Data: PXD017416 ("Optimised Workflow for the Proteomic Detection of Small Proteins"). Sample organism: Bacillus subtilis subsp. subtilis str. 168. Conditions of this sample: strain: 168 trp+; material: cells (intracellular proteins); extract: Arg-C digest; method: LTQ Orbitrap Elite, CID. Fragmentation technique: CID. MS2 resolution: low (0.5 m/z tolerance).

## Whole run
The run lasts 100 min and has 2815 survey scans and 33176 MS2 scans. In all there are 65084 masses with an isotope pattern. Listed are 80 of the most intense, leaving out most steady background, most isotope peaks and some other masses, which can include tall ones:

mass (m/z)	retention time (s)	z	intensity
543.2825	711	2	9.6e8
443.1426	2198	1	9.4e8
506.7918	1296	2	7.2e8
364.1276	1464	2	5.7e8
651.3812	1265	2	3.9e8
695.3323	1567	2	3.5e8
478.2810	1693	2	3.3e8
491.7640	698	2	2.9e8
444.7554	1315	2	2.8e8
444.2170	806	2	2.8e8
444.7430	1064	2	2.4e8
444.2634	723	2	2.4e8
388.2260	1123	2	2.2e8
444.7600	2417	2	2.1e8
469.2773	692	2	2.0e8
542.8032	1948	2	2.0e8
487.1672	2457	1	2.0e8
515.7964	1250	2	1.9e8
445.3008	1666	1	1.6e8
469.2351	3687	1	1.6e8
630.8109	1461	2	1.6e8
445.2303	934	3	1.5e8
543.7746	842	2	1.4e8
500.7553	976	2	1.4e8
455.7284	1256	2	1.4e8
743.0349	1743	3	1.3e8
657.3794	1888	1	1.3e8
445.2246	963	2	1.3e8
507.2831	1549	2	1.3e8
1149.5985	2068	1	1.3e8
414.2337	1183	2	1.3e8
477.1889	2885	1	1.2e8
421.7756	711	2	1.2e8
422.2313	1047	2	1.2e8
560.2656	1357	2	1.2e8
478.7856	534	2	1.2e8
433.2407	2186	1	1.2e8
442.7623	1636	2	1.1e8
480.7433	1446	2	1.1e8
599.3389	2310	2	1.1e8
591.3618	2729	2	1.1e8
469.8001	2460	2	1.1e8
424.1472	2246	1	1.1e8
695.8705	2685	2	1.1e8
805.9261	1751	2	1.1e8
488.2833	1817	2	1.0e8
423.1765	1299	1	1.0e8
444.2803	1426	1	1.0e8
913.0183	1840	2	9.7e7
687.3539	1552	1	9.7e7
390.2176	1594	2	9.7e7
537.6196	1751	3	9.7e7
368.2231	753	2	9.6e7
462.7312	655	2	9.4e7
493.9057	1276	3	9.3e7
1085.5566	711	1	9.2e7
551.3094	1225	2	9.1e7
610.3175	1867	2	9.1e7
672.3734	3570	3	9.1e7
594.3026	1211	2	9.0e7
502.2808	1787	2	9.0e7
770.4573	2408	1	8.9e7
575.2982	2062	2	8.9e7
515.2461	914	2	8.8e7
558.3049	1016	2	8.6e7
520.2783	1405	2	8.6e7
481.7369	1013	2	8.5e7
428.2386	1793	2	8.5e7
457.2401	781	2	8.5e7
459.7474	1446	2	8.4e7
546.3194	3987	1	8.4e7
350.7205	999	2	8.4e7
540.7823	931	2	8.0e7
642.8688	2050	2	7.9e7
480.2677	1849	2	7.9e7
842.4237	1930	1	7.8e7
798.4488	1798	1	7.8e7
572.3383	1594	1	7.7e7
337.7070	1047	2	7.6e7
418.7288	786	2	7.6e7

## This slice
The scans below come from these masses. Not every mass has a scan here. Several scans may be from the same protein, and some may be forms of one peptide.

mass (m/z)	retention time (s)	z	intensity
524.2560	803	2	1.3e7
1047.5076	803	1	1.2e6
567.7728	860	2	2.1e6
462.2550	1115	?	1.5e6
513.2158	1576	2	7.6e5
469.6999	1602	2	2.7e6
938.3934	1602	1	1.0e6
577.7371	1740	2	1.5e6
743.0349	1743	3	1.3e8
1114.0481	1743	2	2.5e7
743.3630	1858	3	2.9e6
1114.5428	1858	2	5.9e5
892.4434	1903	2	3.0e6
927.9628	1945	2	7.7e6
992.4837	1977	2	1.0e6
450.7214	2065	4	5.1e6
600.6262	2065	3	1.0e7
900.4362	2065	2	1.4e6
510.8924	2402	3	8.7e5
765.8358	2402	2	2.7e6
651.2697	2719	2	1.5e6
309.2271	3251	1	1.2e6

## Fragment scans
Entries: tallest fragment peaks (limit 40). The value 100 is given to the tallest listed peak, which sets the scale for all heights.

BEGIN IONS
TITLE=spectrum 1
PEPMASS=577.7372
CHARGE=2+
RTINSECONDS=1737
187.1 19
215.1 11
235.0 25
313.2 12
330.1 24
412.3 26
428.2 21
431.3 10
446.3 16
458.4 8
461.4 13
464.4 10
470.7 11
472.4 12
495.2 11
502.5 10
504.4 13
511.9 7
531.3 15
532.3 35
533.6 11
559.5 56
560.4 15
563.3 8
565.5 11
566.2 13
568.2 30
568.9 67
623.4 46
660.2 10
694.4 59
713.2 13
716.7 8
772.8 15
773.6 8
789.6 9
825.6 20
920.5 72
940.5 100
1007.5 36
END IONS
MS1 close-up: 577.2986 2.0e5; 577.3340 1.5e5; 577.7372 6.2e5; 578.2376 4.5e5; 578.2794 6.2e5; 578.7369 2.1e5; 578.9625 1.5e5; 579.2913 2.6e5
Shortlist:
1) DVDMAKEMSE: 99%
Peak identities:
- 187.1: a2
- 215.1: b2
- 235.0: y2
- 330.1: b3
- 470.7: y8^2
- 495.2: y4
- 532.3: b5
- 568.9: parent-18^2
- 623.4: y5
- 694.4: y6
- 789.6: b7
- 825.6: y7
- 920.5: b8
- 940.5: y8
- 1007.5: b9

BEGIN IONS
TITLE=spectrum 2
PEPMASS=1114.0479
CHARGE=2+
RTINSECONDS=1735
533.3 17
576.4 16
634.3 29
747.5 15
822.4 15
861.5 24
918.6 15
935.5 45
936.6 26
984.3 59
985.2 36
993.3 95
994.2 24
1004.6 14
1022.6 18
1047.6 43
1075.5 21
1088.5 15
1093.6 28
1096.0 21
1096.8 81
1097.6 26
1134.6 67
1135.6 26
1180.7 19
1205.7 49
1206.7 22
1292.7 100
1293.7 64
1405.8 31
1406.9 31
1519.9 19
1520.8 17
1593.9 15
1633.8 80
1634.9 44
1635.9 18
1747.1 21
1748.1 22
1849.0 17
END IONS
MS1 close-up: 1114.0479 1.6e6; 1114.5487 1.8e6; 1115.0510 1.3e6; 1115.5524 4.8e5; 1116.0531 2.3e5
Shortlist:
1) LEHTINNLSASGENLTAAESR: 99%
Peak identities:
- 533.3: y5
- 576.4: b5-18
- 634.3: y6
- 747.5: y7
- 822.4: b7
- 861.5: y8
- 918.6: b8-17
- 935.5: b8
- 936.6: b8 13C
- 993.3: y19^2
- 1004.6: b9-18
- 1022.6: b9
- 1047.6: y10
- 1093.6: b10
- 1134.6: y11
- 1135.6: y11 13C
- 1180.7: b11
- 1205.7: y12
- 1206.7: y12 13C
- 1292.7: y13
- 1293.7: y13 13C
- 1405.8: y14
- 1406.9: y14 13C
- 1519.9: y15
- 1520.8: y15 13C
- 1593.9: b15
- 1633.8: y16
- 1634.9: y16 13C
- 1747.1: y17
- 1748.1: y17 13C

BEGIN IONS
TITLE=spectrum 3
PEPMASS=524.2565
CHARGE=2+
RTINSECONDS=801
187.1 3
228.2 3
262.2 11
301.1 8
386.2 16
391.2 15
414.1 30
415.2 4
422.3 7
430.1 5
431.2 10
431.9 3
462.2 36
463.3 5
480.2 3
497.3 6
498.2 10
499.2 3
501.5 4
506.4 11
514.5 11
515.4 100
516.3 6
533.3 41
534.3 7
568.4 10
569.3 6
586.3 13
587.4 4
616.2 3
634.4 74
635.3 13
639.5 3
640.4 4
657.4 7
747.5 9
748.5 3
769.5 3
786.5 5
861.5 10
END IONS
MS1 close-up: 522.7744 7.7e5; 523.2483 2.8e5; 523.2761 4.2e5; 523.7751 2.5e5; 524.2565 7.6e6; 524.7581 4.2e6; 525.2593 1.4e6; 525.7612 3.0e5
Relative to scan 2, the neutral mass is about 1179.58 Da lighter. Shared peaks include scan 2's y5, y6, y7 and y8. Moved by the same mass: scan 2's b15 to 414.1 (b4 here).
Shortlist:
1) GENLTAAESR: 99%
Peak identities:
- 187.1: b2
- 262.2: y2
- 301.1: b3
- 386.2: a4
- 391.2: y3
- 414.1: b4
- 415.2: b4 13C
- 431.2: y8^2
- 462.2: y4
- 463.3: y4 13C
- 497.3: b5-18
- 498.2: b5-17
- 499.2: b5-17 13C
- 515.4: parent-18^2
- 533.3: y5
- 534.3: y5 13C
- 568.4: b6-18
- 586.3: b6
- 587.4: b6 13C
- 616.2: y6-18
- 634.4: y6
- 635.3: y6 13C
- 639.5: b7-18
- 640.4: b7-17
- 657.4: b7
- 747.5: y7
- 748.5: y7 13C
- 769.5: b8-17
- 786.5: b8
- 861.5: y8

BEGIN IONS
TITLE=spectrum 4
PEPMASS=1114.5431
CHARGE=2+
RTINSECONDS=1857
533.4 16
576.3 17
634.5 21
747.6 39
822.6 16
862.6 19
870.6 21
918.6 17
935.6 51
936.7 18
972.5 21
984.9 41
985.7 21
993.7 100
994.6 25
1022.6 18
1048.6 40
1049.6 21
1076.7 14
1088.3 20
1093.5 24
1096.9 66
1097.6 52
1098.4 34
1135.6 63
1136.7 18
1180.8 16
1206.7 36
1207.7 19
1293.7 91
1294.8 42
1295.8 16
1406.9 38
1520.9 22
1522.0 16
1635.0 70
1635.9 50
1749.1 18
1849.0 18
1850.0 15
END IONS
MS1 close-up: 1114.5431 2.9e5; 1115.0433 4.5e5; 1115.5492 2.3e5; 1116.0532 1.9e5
Compared with scan 2, this peptide measures about 0.99 Da heavier. Recurring here: scan 2's b8, b9, b10, b11, y5, y6, y7 and y19^2.
Shortlist:
1) LEHTINNLSASGEN(deam)LTAAESR: 98%
Peak identities:
- 533.4: y5
- 576.3: b5-18
- 634.5: y6
- 747.6: y7
- 822.6: b7
- 862.6: y8
- 918.6: b8-17
- 935.6: b8
- 936.7: b8 13C
- 993.7: y19^2
- 1022.6: b9
- 1048.6: y10
- 1049.6: y10 13C
- 1076.7: b10-17
- 1093.5: b10
- 1135.6: y11
- 1136.7: y11 13C
- 1180.8: b11
- 1206.7: y12
- 1207.7: y12 13C
- 1293.7: y13
- 1294.8: y13 13C
- 1406.9: y14
- 1520.9: y15
- 1522.0: y15 13C
- 1635.0: y16
- 1635.9: y16 13C
- 1749.1: b17-18
- 1849.0: y18
- 1850.0: y18 13C

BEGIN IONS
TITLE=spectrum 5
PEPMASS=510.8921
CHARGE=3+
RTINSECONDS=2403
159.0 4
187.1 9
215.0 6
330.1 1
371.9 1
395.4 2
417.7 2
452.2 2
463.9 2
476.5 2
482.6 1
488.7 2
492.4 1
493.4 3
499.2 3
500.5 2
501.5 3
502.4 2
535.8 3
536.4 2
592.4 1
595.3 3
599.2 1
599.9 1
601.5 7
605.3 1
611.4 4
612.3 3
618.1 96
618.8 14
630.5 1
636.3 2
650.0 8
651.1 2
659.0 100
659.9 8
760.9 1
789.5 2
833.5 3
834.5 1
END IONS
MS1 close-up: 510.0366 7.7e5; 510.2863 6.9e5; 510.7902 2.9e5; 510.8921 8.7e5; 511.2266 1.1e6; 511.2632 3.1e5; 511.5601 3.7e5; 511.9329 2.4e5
Compared with scan 1, this peptide measures about 376.19 Da heavier. Recurring here: scan 1's b7. Shifted by that mass, divided by the ion's charge: scan 1's y2 to 611.4 (y5 here), y8^2 to 659.0 (y11^2 here).
Shortlist:
1) DVDMAKEMSEFTK: 90%
Peak identities:
- 187.1: a2
- 535.8: y9^2
- 601.5: y10^2
- 611.4: y5
- 650.0: y11-18^2
- 659.0: y11^2
- 789.5: b7

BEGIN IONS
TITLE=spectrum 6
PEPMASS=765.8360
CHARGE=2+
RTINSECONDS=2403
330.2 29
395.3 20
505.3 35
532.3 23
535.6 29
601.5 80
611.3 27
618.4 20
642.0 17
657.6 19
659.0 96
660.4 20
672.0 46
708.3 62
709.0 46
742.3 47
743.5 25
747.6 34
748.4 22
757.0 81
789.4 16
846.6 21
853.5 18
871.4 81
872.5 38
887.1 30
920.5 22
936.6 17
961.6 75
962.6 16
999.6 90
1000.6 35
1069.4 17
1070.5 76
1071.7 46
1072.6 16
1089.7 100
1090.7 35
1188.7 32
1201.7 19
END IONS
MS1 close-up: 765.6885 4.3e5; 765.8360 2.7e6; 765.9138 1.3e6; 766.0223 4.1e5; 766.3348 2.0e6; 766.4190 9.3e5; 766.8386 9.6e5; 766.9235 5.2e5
The same neutral mass as scan 5, at another charge and at about the same time. Shared peaks include scan 5's b7, y5, y10^2 and y11^2.
Shortlist:
1) DVDMAKEMSEFTK: 99%
Peak identities:
- 330.2: b3
- 395.3: y3
- 532.3: b5
- 601.5: y10^2
- 611.3: y5
- 659.0: y11^2
- 660.4: b6
- 708.3: y12^2
- 742.3: y6
- 743.5: y6 13C
- 757.0: parent-18^2
- 789.4: b7
- 871.4: y7
- 872.5: y7 13C
- 920.5: b8
- 999.6: y8
- 1000.6: y8 13C
- 1070.5: y9
- 1071.7: y9 13C
- 1201.7: y10

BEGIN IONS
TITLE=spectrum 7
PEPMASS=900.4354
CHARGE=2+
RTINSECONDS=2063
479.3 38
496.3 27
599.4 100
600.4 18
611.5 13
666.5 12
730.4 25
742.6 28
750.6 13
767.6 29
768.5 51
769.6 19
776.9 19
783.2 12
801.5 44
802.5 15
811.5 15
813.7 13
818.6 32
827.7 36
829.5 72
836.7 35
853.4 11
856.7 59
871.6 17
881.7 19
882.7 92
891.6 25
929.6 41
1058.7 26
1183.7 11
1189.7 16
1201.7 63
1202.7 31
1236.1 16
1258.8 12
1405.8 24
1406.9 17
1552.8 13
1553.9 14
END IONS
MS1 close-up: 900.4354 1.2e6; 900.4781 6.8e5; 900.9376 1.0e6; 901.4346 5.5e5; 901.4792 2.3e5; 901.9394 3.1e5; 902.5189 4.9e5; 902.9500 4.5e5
Relative to scan 6, the neutral mass is about 269.20 Da heavier. Recurring here: scan 6's y5, y6, y7 and y10. Shifted by that mass: scan 6's b3 to 599.4 (b5 here), b5 to 801.5 (b7 here), b6 to 929.6 (b8 here), b7 to 1058.7 (b9 here), b8 to 1189.7 (b10 here).
Shortlist:
1) IRDVDMAKEMSEFTK: 99%
Peak identities:
- 599.4: b5
- 600.4: b5 13C
- 611.5: y5
- 730.4: b6
- 742.6: y6
- 801.5: b7
- 802.5: b7 13C
- 827.7: b14^2
- 853.4: y7-18
- 871.6: y7
- 891.6: parent-18^2
- 929.6: b8
- 1058.7: b9
- 1183.7: y10-18
- 1189.7: b10
- 1201.7: y10
- 1202.7: y10 13C
- 1405.8: b12
- 1406.9: b12 13C
- 1552.8: b13
- 1553.9: b13 13C

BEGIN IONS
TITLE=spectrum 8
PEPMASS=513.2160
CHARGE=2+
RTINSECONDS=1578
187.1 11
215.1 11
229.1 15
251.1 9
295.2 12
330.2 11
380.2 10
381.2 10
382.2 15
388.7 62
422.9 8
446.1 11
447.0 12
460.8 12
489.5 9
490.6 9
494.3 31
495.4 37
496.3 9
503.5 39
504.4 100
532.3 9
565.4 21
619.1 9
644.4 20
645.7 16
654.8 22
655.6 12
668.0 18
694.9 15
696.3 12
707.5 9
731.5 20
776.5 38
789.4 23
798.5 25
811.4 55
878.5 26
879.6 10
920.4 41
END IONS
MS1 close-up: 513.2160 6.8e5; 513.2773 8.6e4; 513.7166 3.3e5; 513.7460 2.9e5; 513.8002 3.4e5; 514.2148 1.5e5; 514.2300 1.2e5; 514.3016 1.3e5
Against scan 1, the neutral mass is about 129.04 Da lighter. Shared peaks include that scan's b2, b3, b5, b7 and b8. Shifted by that mass: that scan's y5 to 494.3 (y4 here), y6 to 565.4 (y5 here), y7 to 696.3 (y6 here), y8 to 811.4 (y7 here).
Shortlist:
1) DVDMAKEMS: 99%
Peak identities:
- 187.1: a2
- 215.1: b2
- 330.2: b3
- 460.8: b8^2
- 494.3: y4
- 504.4: parent-18^2
- 532.3: b5
- 565.4: y5
- 696.3: y6
- 789.4: b7
- 811.4: y7
- 920.4: b8

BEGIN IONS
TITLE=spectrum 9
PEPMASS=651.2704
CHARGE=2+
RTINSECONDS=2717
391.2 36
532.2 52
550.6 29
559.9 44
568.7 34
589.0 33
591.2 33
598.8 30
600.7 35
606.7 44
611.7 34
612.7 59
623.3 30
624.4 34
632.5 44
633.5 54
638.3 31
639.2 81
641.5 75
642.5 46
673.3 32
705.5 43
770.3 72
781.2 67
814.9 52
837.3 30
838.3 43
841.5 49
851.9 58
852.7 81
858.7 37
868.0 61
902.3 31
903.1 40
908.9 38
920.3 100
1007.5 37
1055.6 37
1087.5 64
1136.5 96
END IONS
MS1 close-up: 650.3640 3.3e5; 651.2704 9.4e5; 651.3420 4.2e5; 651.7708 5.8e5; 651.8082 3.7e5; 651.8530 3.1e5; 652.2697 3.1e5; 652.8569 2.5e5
Compared with scan 1, this peptide measures about 147.07 Da heavier. Shared peaks include scan 1's b5, b8 and b9. Shifted by that mass: that scan's y5 to 770.3 (y6 here), y6 to 841.5 (y7 here), y8 to 1087.5 (y9 here).
Shortlist:
1) DVDMAKEMSEF: 99%
Peak identities:
- 532.2: b5
- 770.3: y6
- 841.5: y7
- 920.3: b8
- 1007.5: b9
- 1087.5: y9
- 1136.5: b10

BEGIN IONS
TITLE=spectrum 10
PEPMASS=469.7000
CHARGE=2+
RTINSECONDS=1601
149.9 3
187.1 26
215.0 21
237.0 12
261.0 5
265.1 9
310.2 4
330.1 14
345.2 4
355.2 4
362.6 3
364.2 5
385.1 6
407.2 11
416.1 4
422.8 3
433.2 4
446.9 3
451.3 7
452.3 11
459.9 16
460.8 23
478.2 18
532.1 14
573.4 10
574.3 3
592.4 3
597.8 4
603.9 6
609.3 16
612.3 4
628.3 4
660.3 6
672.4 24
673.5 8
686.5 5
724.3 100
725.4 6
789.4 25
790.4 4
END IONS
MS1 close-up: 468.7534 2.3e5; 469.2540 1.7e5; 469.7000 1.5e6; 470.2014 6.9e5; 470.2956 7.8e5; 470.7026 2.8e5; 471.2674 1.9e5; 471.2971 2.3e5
Against scan 8, this peptide measures about 87.03 Da lighter. Recurring here: scan 8's b2, b3, b5 and b7. Shifted by that mass: scan 8's y4 to 407.2 (y3 here), y5 to 478.2 (y4 here), y6 to 609.3 (y5 here), y7 to 724.3 (y6 here).
Shortlist:
1) DVDMAKEM: 99%
Peak identities:
- 187.1: a2
- 215.0: b2
- 261.0: y2-18
- 330.1: b3
- 407.2: y3
- 433.2: a4
- 460.8: parent-18^2
- 478.2: y4
- 532.1: b5
- 609.3: y5
- 660.3: b6
- 724.3: y6
- 725.4: y6 13C
- 789.4: b7
- 790.4: b7 13C

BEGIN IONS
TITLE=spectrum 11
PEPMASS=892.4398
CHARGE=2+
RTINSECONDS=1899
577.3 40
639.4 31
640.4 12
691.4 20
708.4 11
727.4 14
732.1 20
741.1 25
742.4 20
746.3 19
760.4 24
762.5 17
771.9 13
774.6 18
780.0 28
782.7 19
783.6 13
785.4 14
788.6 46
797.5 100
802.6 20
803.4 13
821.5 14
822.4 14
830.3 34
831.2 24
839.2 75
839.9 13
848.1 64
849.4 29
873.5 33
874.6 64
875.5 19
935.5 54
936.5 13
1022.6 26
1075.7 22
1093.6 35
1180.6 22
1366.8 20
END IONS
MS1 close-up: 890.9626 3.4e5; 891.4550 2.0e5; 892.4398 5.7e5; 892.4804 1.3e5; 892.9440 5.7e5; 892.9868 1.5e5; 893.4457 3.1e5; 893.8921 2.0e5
Against scan 2, this peptide measures about 443.22 Da lighter. Recurring here: that scan's b7, b8, b9, b10 and b11. Moved by the same mass: that scan's y13 to 849.4 (y9 here).
Shortlist:
1) LEHTINNLSASGENLTA: 99%
Peak identities:
- 691.4: y7 or b6-17
- 708.4: b6
- 741.1: b14^2
- 762.5: y15-18^2 or y8
- 797.5: b15^2
- 822.4: b7
- 848.1: b16^2
- 849.4: y9
- 935.5: b8
- 936.5: b8 13C
- 1022.6: b9
- 1093.6: b10
- 1180.6: b11

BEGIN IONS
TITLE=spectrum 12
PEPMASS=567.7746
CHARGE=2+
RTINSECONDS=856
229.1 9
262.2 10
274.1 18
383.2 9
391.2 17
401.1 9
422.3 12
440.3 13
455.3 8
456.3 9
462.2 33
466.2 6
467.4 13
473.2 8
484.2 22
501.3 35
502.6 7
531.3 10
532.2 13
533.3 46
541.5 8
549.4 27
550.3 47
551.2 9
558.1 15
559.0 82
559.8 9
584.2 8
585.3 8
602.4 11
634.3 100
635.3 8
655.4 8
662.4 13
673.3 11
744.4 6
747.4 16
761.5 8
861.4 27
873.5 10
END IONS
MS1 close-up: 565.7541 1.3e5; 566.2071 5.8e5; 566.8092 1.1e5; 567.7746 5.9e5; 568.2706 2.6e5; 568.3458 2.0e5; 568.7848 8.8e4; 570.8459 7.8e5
Compared with scan 3, this peptide measures about 87.04 Da heavier. Shared peaks include that scan's y2, y3, y4, y5, y6, y7 and y8. Moved by the same mass: scan 3's b2 to 274.1 (b3 here), b4 to 501.3 (b5 here), b6 to 673.3 (b7 here), b7 to 744.4 (b8 here), b8 to 873.5 (b9 here).
Shortlist:
1) SGENLTAAESR: 99%
Peak identities:
- 262.2: y2
- 274.1: b3
- 391.2: y3
- 462.2: y4
- 473.2: a5
- 484.2: b5-17
- 501.3: b5
- 533.3: y5
- 559.0: parent-18^2
- 584.2: b6-18
- 585.3: b6-17
- 602.4: b6
- 634.3: y6
- 635.3: y6 13C
- 655.4: b7-18
- 673.3: b7
- 744.4: b8
- 747.4: y7
- 861.4: y8
- 873.5: b9

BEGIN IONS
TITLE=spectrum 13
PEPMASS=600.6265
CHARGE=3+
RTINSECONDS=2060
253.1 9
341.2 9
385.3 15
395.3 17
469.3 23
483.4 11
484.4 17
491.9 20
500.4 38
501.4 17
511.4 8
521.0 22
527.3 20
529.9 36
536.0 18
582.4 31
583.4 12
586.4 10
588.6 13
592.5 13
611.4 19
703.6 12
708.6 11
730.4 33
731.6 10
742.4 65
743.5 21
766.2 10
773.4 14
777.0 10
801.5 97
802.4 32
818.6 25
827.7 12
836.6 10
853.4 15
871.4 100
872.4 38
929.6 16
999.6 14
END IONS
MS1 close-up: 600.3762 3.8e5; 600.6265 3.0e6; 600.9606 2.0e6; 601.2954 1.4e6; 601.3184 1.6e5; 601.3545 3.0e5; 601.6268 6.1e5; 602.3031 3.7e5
The same neutral mass as scan 7, at another charge and at about the same time. Recurring here: that scan's b6, b7, b8, b14^2, y5, y6 and y7.
Shortlist:
1) IRDVDMAKEMSEFTK: 99%
Peak identities:
- 253.1: b2-17
- 385.3: b3
- 395.3: y3
- 469.3: b12^3
- 484.4: b4
- 500.4: y8^2
- 511.4: y13^3
- 521.0: b9-18^2
- 529.9: b9^2
- 536.0: y9^2
- 582.4: b5-17
- 583.4: b5-17 13C
- 586.4: b10-18^2
- 592.5: y10-18^2
- 611.4: y5
- 703.6: b12^2
- 708.6: y12^2
- 730.4: b6
- 731.6: b6 13C
- 742.4: y6
- 743.5: y6 13C
- 766.2: y13^2
- 777.0: b13^2
- 801.5: b7
- 802.4: b7 13C
- 818.6: b14-18^2
- 827.7: b14^2
- 853.4: y7-18
- 871.4: y7
- 872.4: y7 13C
- 929.6: b8
- 999.6: y8

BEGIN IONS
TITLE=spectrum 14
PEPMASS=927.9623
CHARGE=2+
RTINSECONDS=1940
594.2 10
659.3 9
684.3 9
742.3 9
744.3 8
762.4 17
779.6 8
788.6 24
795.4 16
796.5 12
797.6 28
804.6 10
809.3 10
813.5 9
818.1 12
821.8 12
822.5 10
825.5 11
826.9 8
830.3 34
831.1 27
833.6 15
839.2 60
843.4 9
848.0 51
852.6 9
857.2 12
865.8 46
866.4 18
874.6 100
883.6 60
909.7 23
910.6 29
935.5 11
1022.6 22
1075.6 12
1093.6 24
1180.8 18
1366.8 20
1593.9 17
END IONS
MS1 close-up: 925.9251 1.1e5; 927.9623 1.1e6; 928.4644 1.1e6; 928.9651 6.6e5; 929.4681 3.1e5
Relative to scan 11, the neutral mass is about 71.05 Da heavier. The peaks in common include that scan's b7, b8, b9, b10, b11, b15^2 and b16^2.
Shortlist:
1) LEHTINNLSASGENLTAA: 99%
Peak identities:
- 762.4: y8
- 797.6: b15^2
- 804.6: b7-18
- 822.5: b7
- 833.6: y9
- 839.2: b16-18^2
- 848.0: b16^2
- 874.6: b17-18^2
- 883.6: b17^2
- 935.5: b8
- 1022.6: b9
- 1075.6: b10-18
- 1093.6: b10
- 1180.8: b11
- 1366.8: b13
- 1593.9: b15

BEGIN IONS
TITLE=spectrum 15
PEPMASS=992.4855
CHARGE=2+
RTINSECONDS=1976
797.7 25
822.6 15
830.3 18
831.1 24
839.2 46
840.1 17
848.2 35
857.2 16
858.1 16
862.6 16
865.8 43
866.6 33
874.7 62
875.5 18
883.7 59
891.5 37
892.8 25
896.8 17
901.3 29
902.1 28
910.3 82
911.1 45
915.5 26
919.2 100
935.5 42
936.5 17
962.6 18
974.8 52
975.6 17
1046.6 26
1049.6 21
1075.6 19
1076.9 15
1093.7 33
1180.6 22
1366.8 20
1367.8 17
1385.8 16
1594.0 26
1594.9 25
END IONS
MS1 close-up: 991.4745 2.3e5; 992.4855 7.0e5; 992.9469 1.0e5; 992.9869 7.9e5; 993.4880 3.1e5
Compared with scan 14, the neutral mass is about 129.05 Da heavier. Shared peaks include scan 14's b8, b10, b11, b13, b15, b15^2, b16^2 and b17^2. Moved by the same mass: scan 14's y8 to 891.5 (y9 here), y9 to 962.6 (y10 here).
Shortlist:
1) LEHTINNLSASGENLTAAE: 99%
Peak identities:
- 797.7: b15^2
- 822.6: b7
- 848.2: b16^2
- 862.6: y17-18^2
- 883.7: b17^2
- 891.5: y9
- 919.2: b18^2
- 935.5: b8
- 936.5: b8 13C
- 962.6: y10
- 1049.6: y11
- 1075.6: b10-18
- 1093.7: b10
- 1180.6: b11
- 1366.8: b13
- 1367.8: b13 13C
- 1594.0: b15
- 1594.9: b15 13C

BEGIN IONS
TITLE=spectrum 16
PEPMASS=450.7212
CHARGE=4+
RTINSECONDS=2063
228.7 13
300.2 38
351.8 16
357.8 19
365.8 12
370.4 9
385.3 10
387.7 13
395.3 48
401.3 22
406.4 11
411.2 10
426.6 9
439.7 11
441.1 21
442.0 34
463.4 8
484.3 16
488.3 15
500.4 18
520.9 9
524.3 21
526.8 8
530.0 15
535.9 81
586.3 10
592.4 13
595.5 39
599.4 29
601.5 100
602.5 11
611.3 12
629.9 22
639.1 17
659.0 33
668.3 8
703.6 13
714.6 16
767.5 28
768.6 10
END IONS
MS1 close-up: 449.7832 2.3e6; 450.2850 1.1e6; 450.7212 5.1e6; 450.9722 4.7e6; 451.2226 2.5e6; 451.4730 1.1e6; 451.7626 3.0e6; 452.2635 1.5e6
Same neutral mass as scan 13, in a different charge state and at about the same time. Recurring here: scan 13's b3, b4, b9^2, b12^2, y3, y5, y8^2 and y9^2.
Shortlist:
1) IRDVDMAKEMSEFTK: 99%
Peak identities:
- 300.2: b5^2
- 357.8: y9^3
- 365.8: b6^2
- 385.3: b3
- 395.3: y3
- 401.3: b7^2 or y10^3
- 463.4: b12-18^3
- 484.3: b4
- 500.4: y8^2
- 520.9: b9-18^2
- 524.3: y4
- 530.0: b9^2
- 535.9: y9^2
- 595.5: b10^2
- 599.4: b5
- 601.5: y10^2
- 611.3: y5
- 629.9: b11-18^2
- 639.1: b11^2
- 659.0: y11^2
- 703.6: b12^2

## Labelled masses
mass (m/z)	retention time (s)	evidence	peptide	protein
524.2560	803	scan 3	GENLTAAESR	hag
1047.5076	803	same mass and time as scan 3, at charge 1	GENLTAAESR	hag
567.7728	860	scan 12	SGENLTAAESR	hag
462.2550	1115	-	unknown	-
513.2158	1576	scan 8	DVDMAKEMS	hag (or a close relative)
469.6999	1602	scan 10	DVDMAKEM	hag (or a close relative)
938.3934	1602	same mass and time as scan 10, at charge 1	DVDMAKEM	hag (or a close relative)
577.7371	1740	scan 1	DVDMAKEMSE	hag (or a close relative)
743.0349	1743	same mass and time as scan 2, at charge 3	LEHTINNLSASGENLTAAESR	hag
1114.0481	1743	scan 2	LEHTINNLSASGENLTAAESR	hag
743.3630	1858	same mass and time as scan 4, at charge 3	LEHTINNLSASGEN(deam)LTAAESR	hag
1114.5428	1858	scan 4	LEHTINNLSASGEN(deam)LTAAESR	hag
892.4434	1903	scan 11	LEHTINNLSASGENLTA	hag
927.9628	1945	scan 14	LEHTINNLSASGENLTAA	hag
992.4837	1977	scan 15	LEHTINNLSASGENLTAAE	hag
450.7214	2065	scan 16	IRDVDMAKEMSEFTK	hag (or a close relative)
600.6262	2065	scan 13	IRDVDMAKEMSEFTK	hag (or a close relative)
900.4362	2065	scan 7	IRDVDMAKEMSEFTK	hag (or a close relative)
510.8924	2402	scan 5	DVDMAKEMSEFTK	hag (or a close relative)
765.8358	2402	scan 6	DVDMAKEMSEFTK	hag (or a close relative)
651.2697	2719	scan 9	DVDMAKEMSEF	hag (or a close relative)
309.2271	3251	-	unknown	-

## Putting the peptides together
- Scans 1, 2, 3, 4, 5, 6, 7, 8, 9, 10, 11, 12, 13, 14, 15 and 16: 12 peptides of Flagellin (hag, P02968). These scans cover residues 242-277 of its 304 residues. 6 of the peptides could also come from a close relative.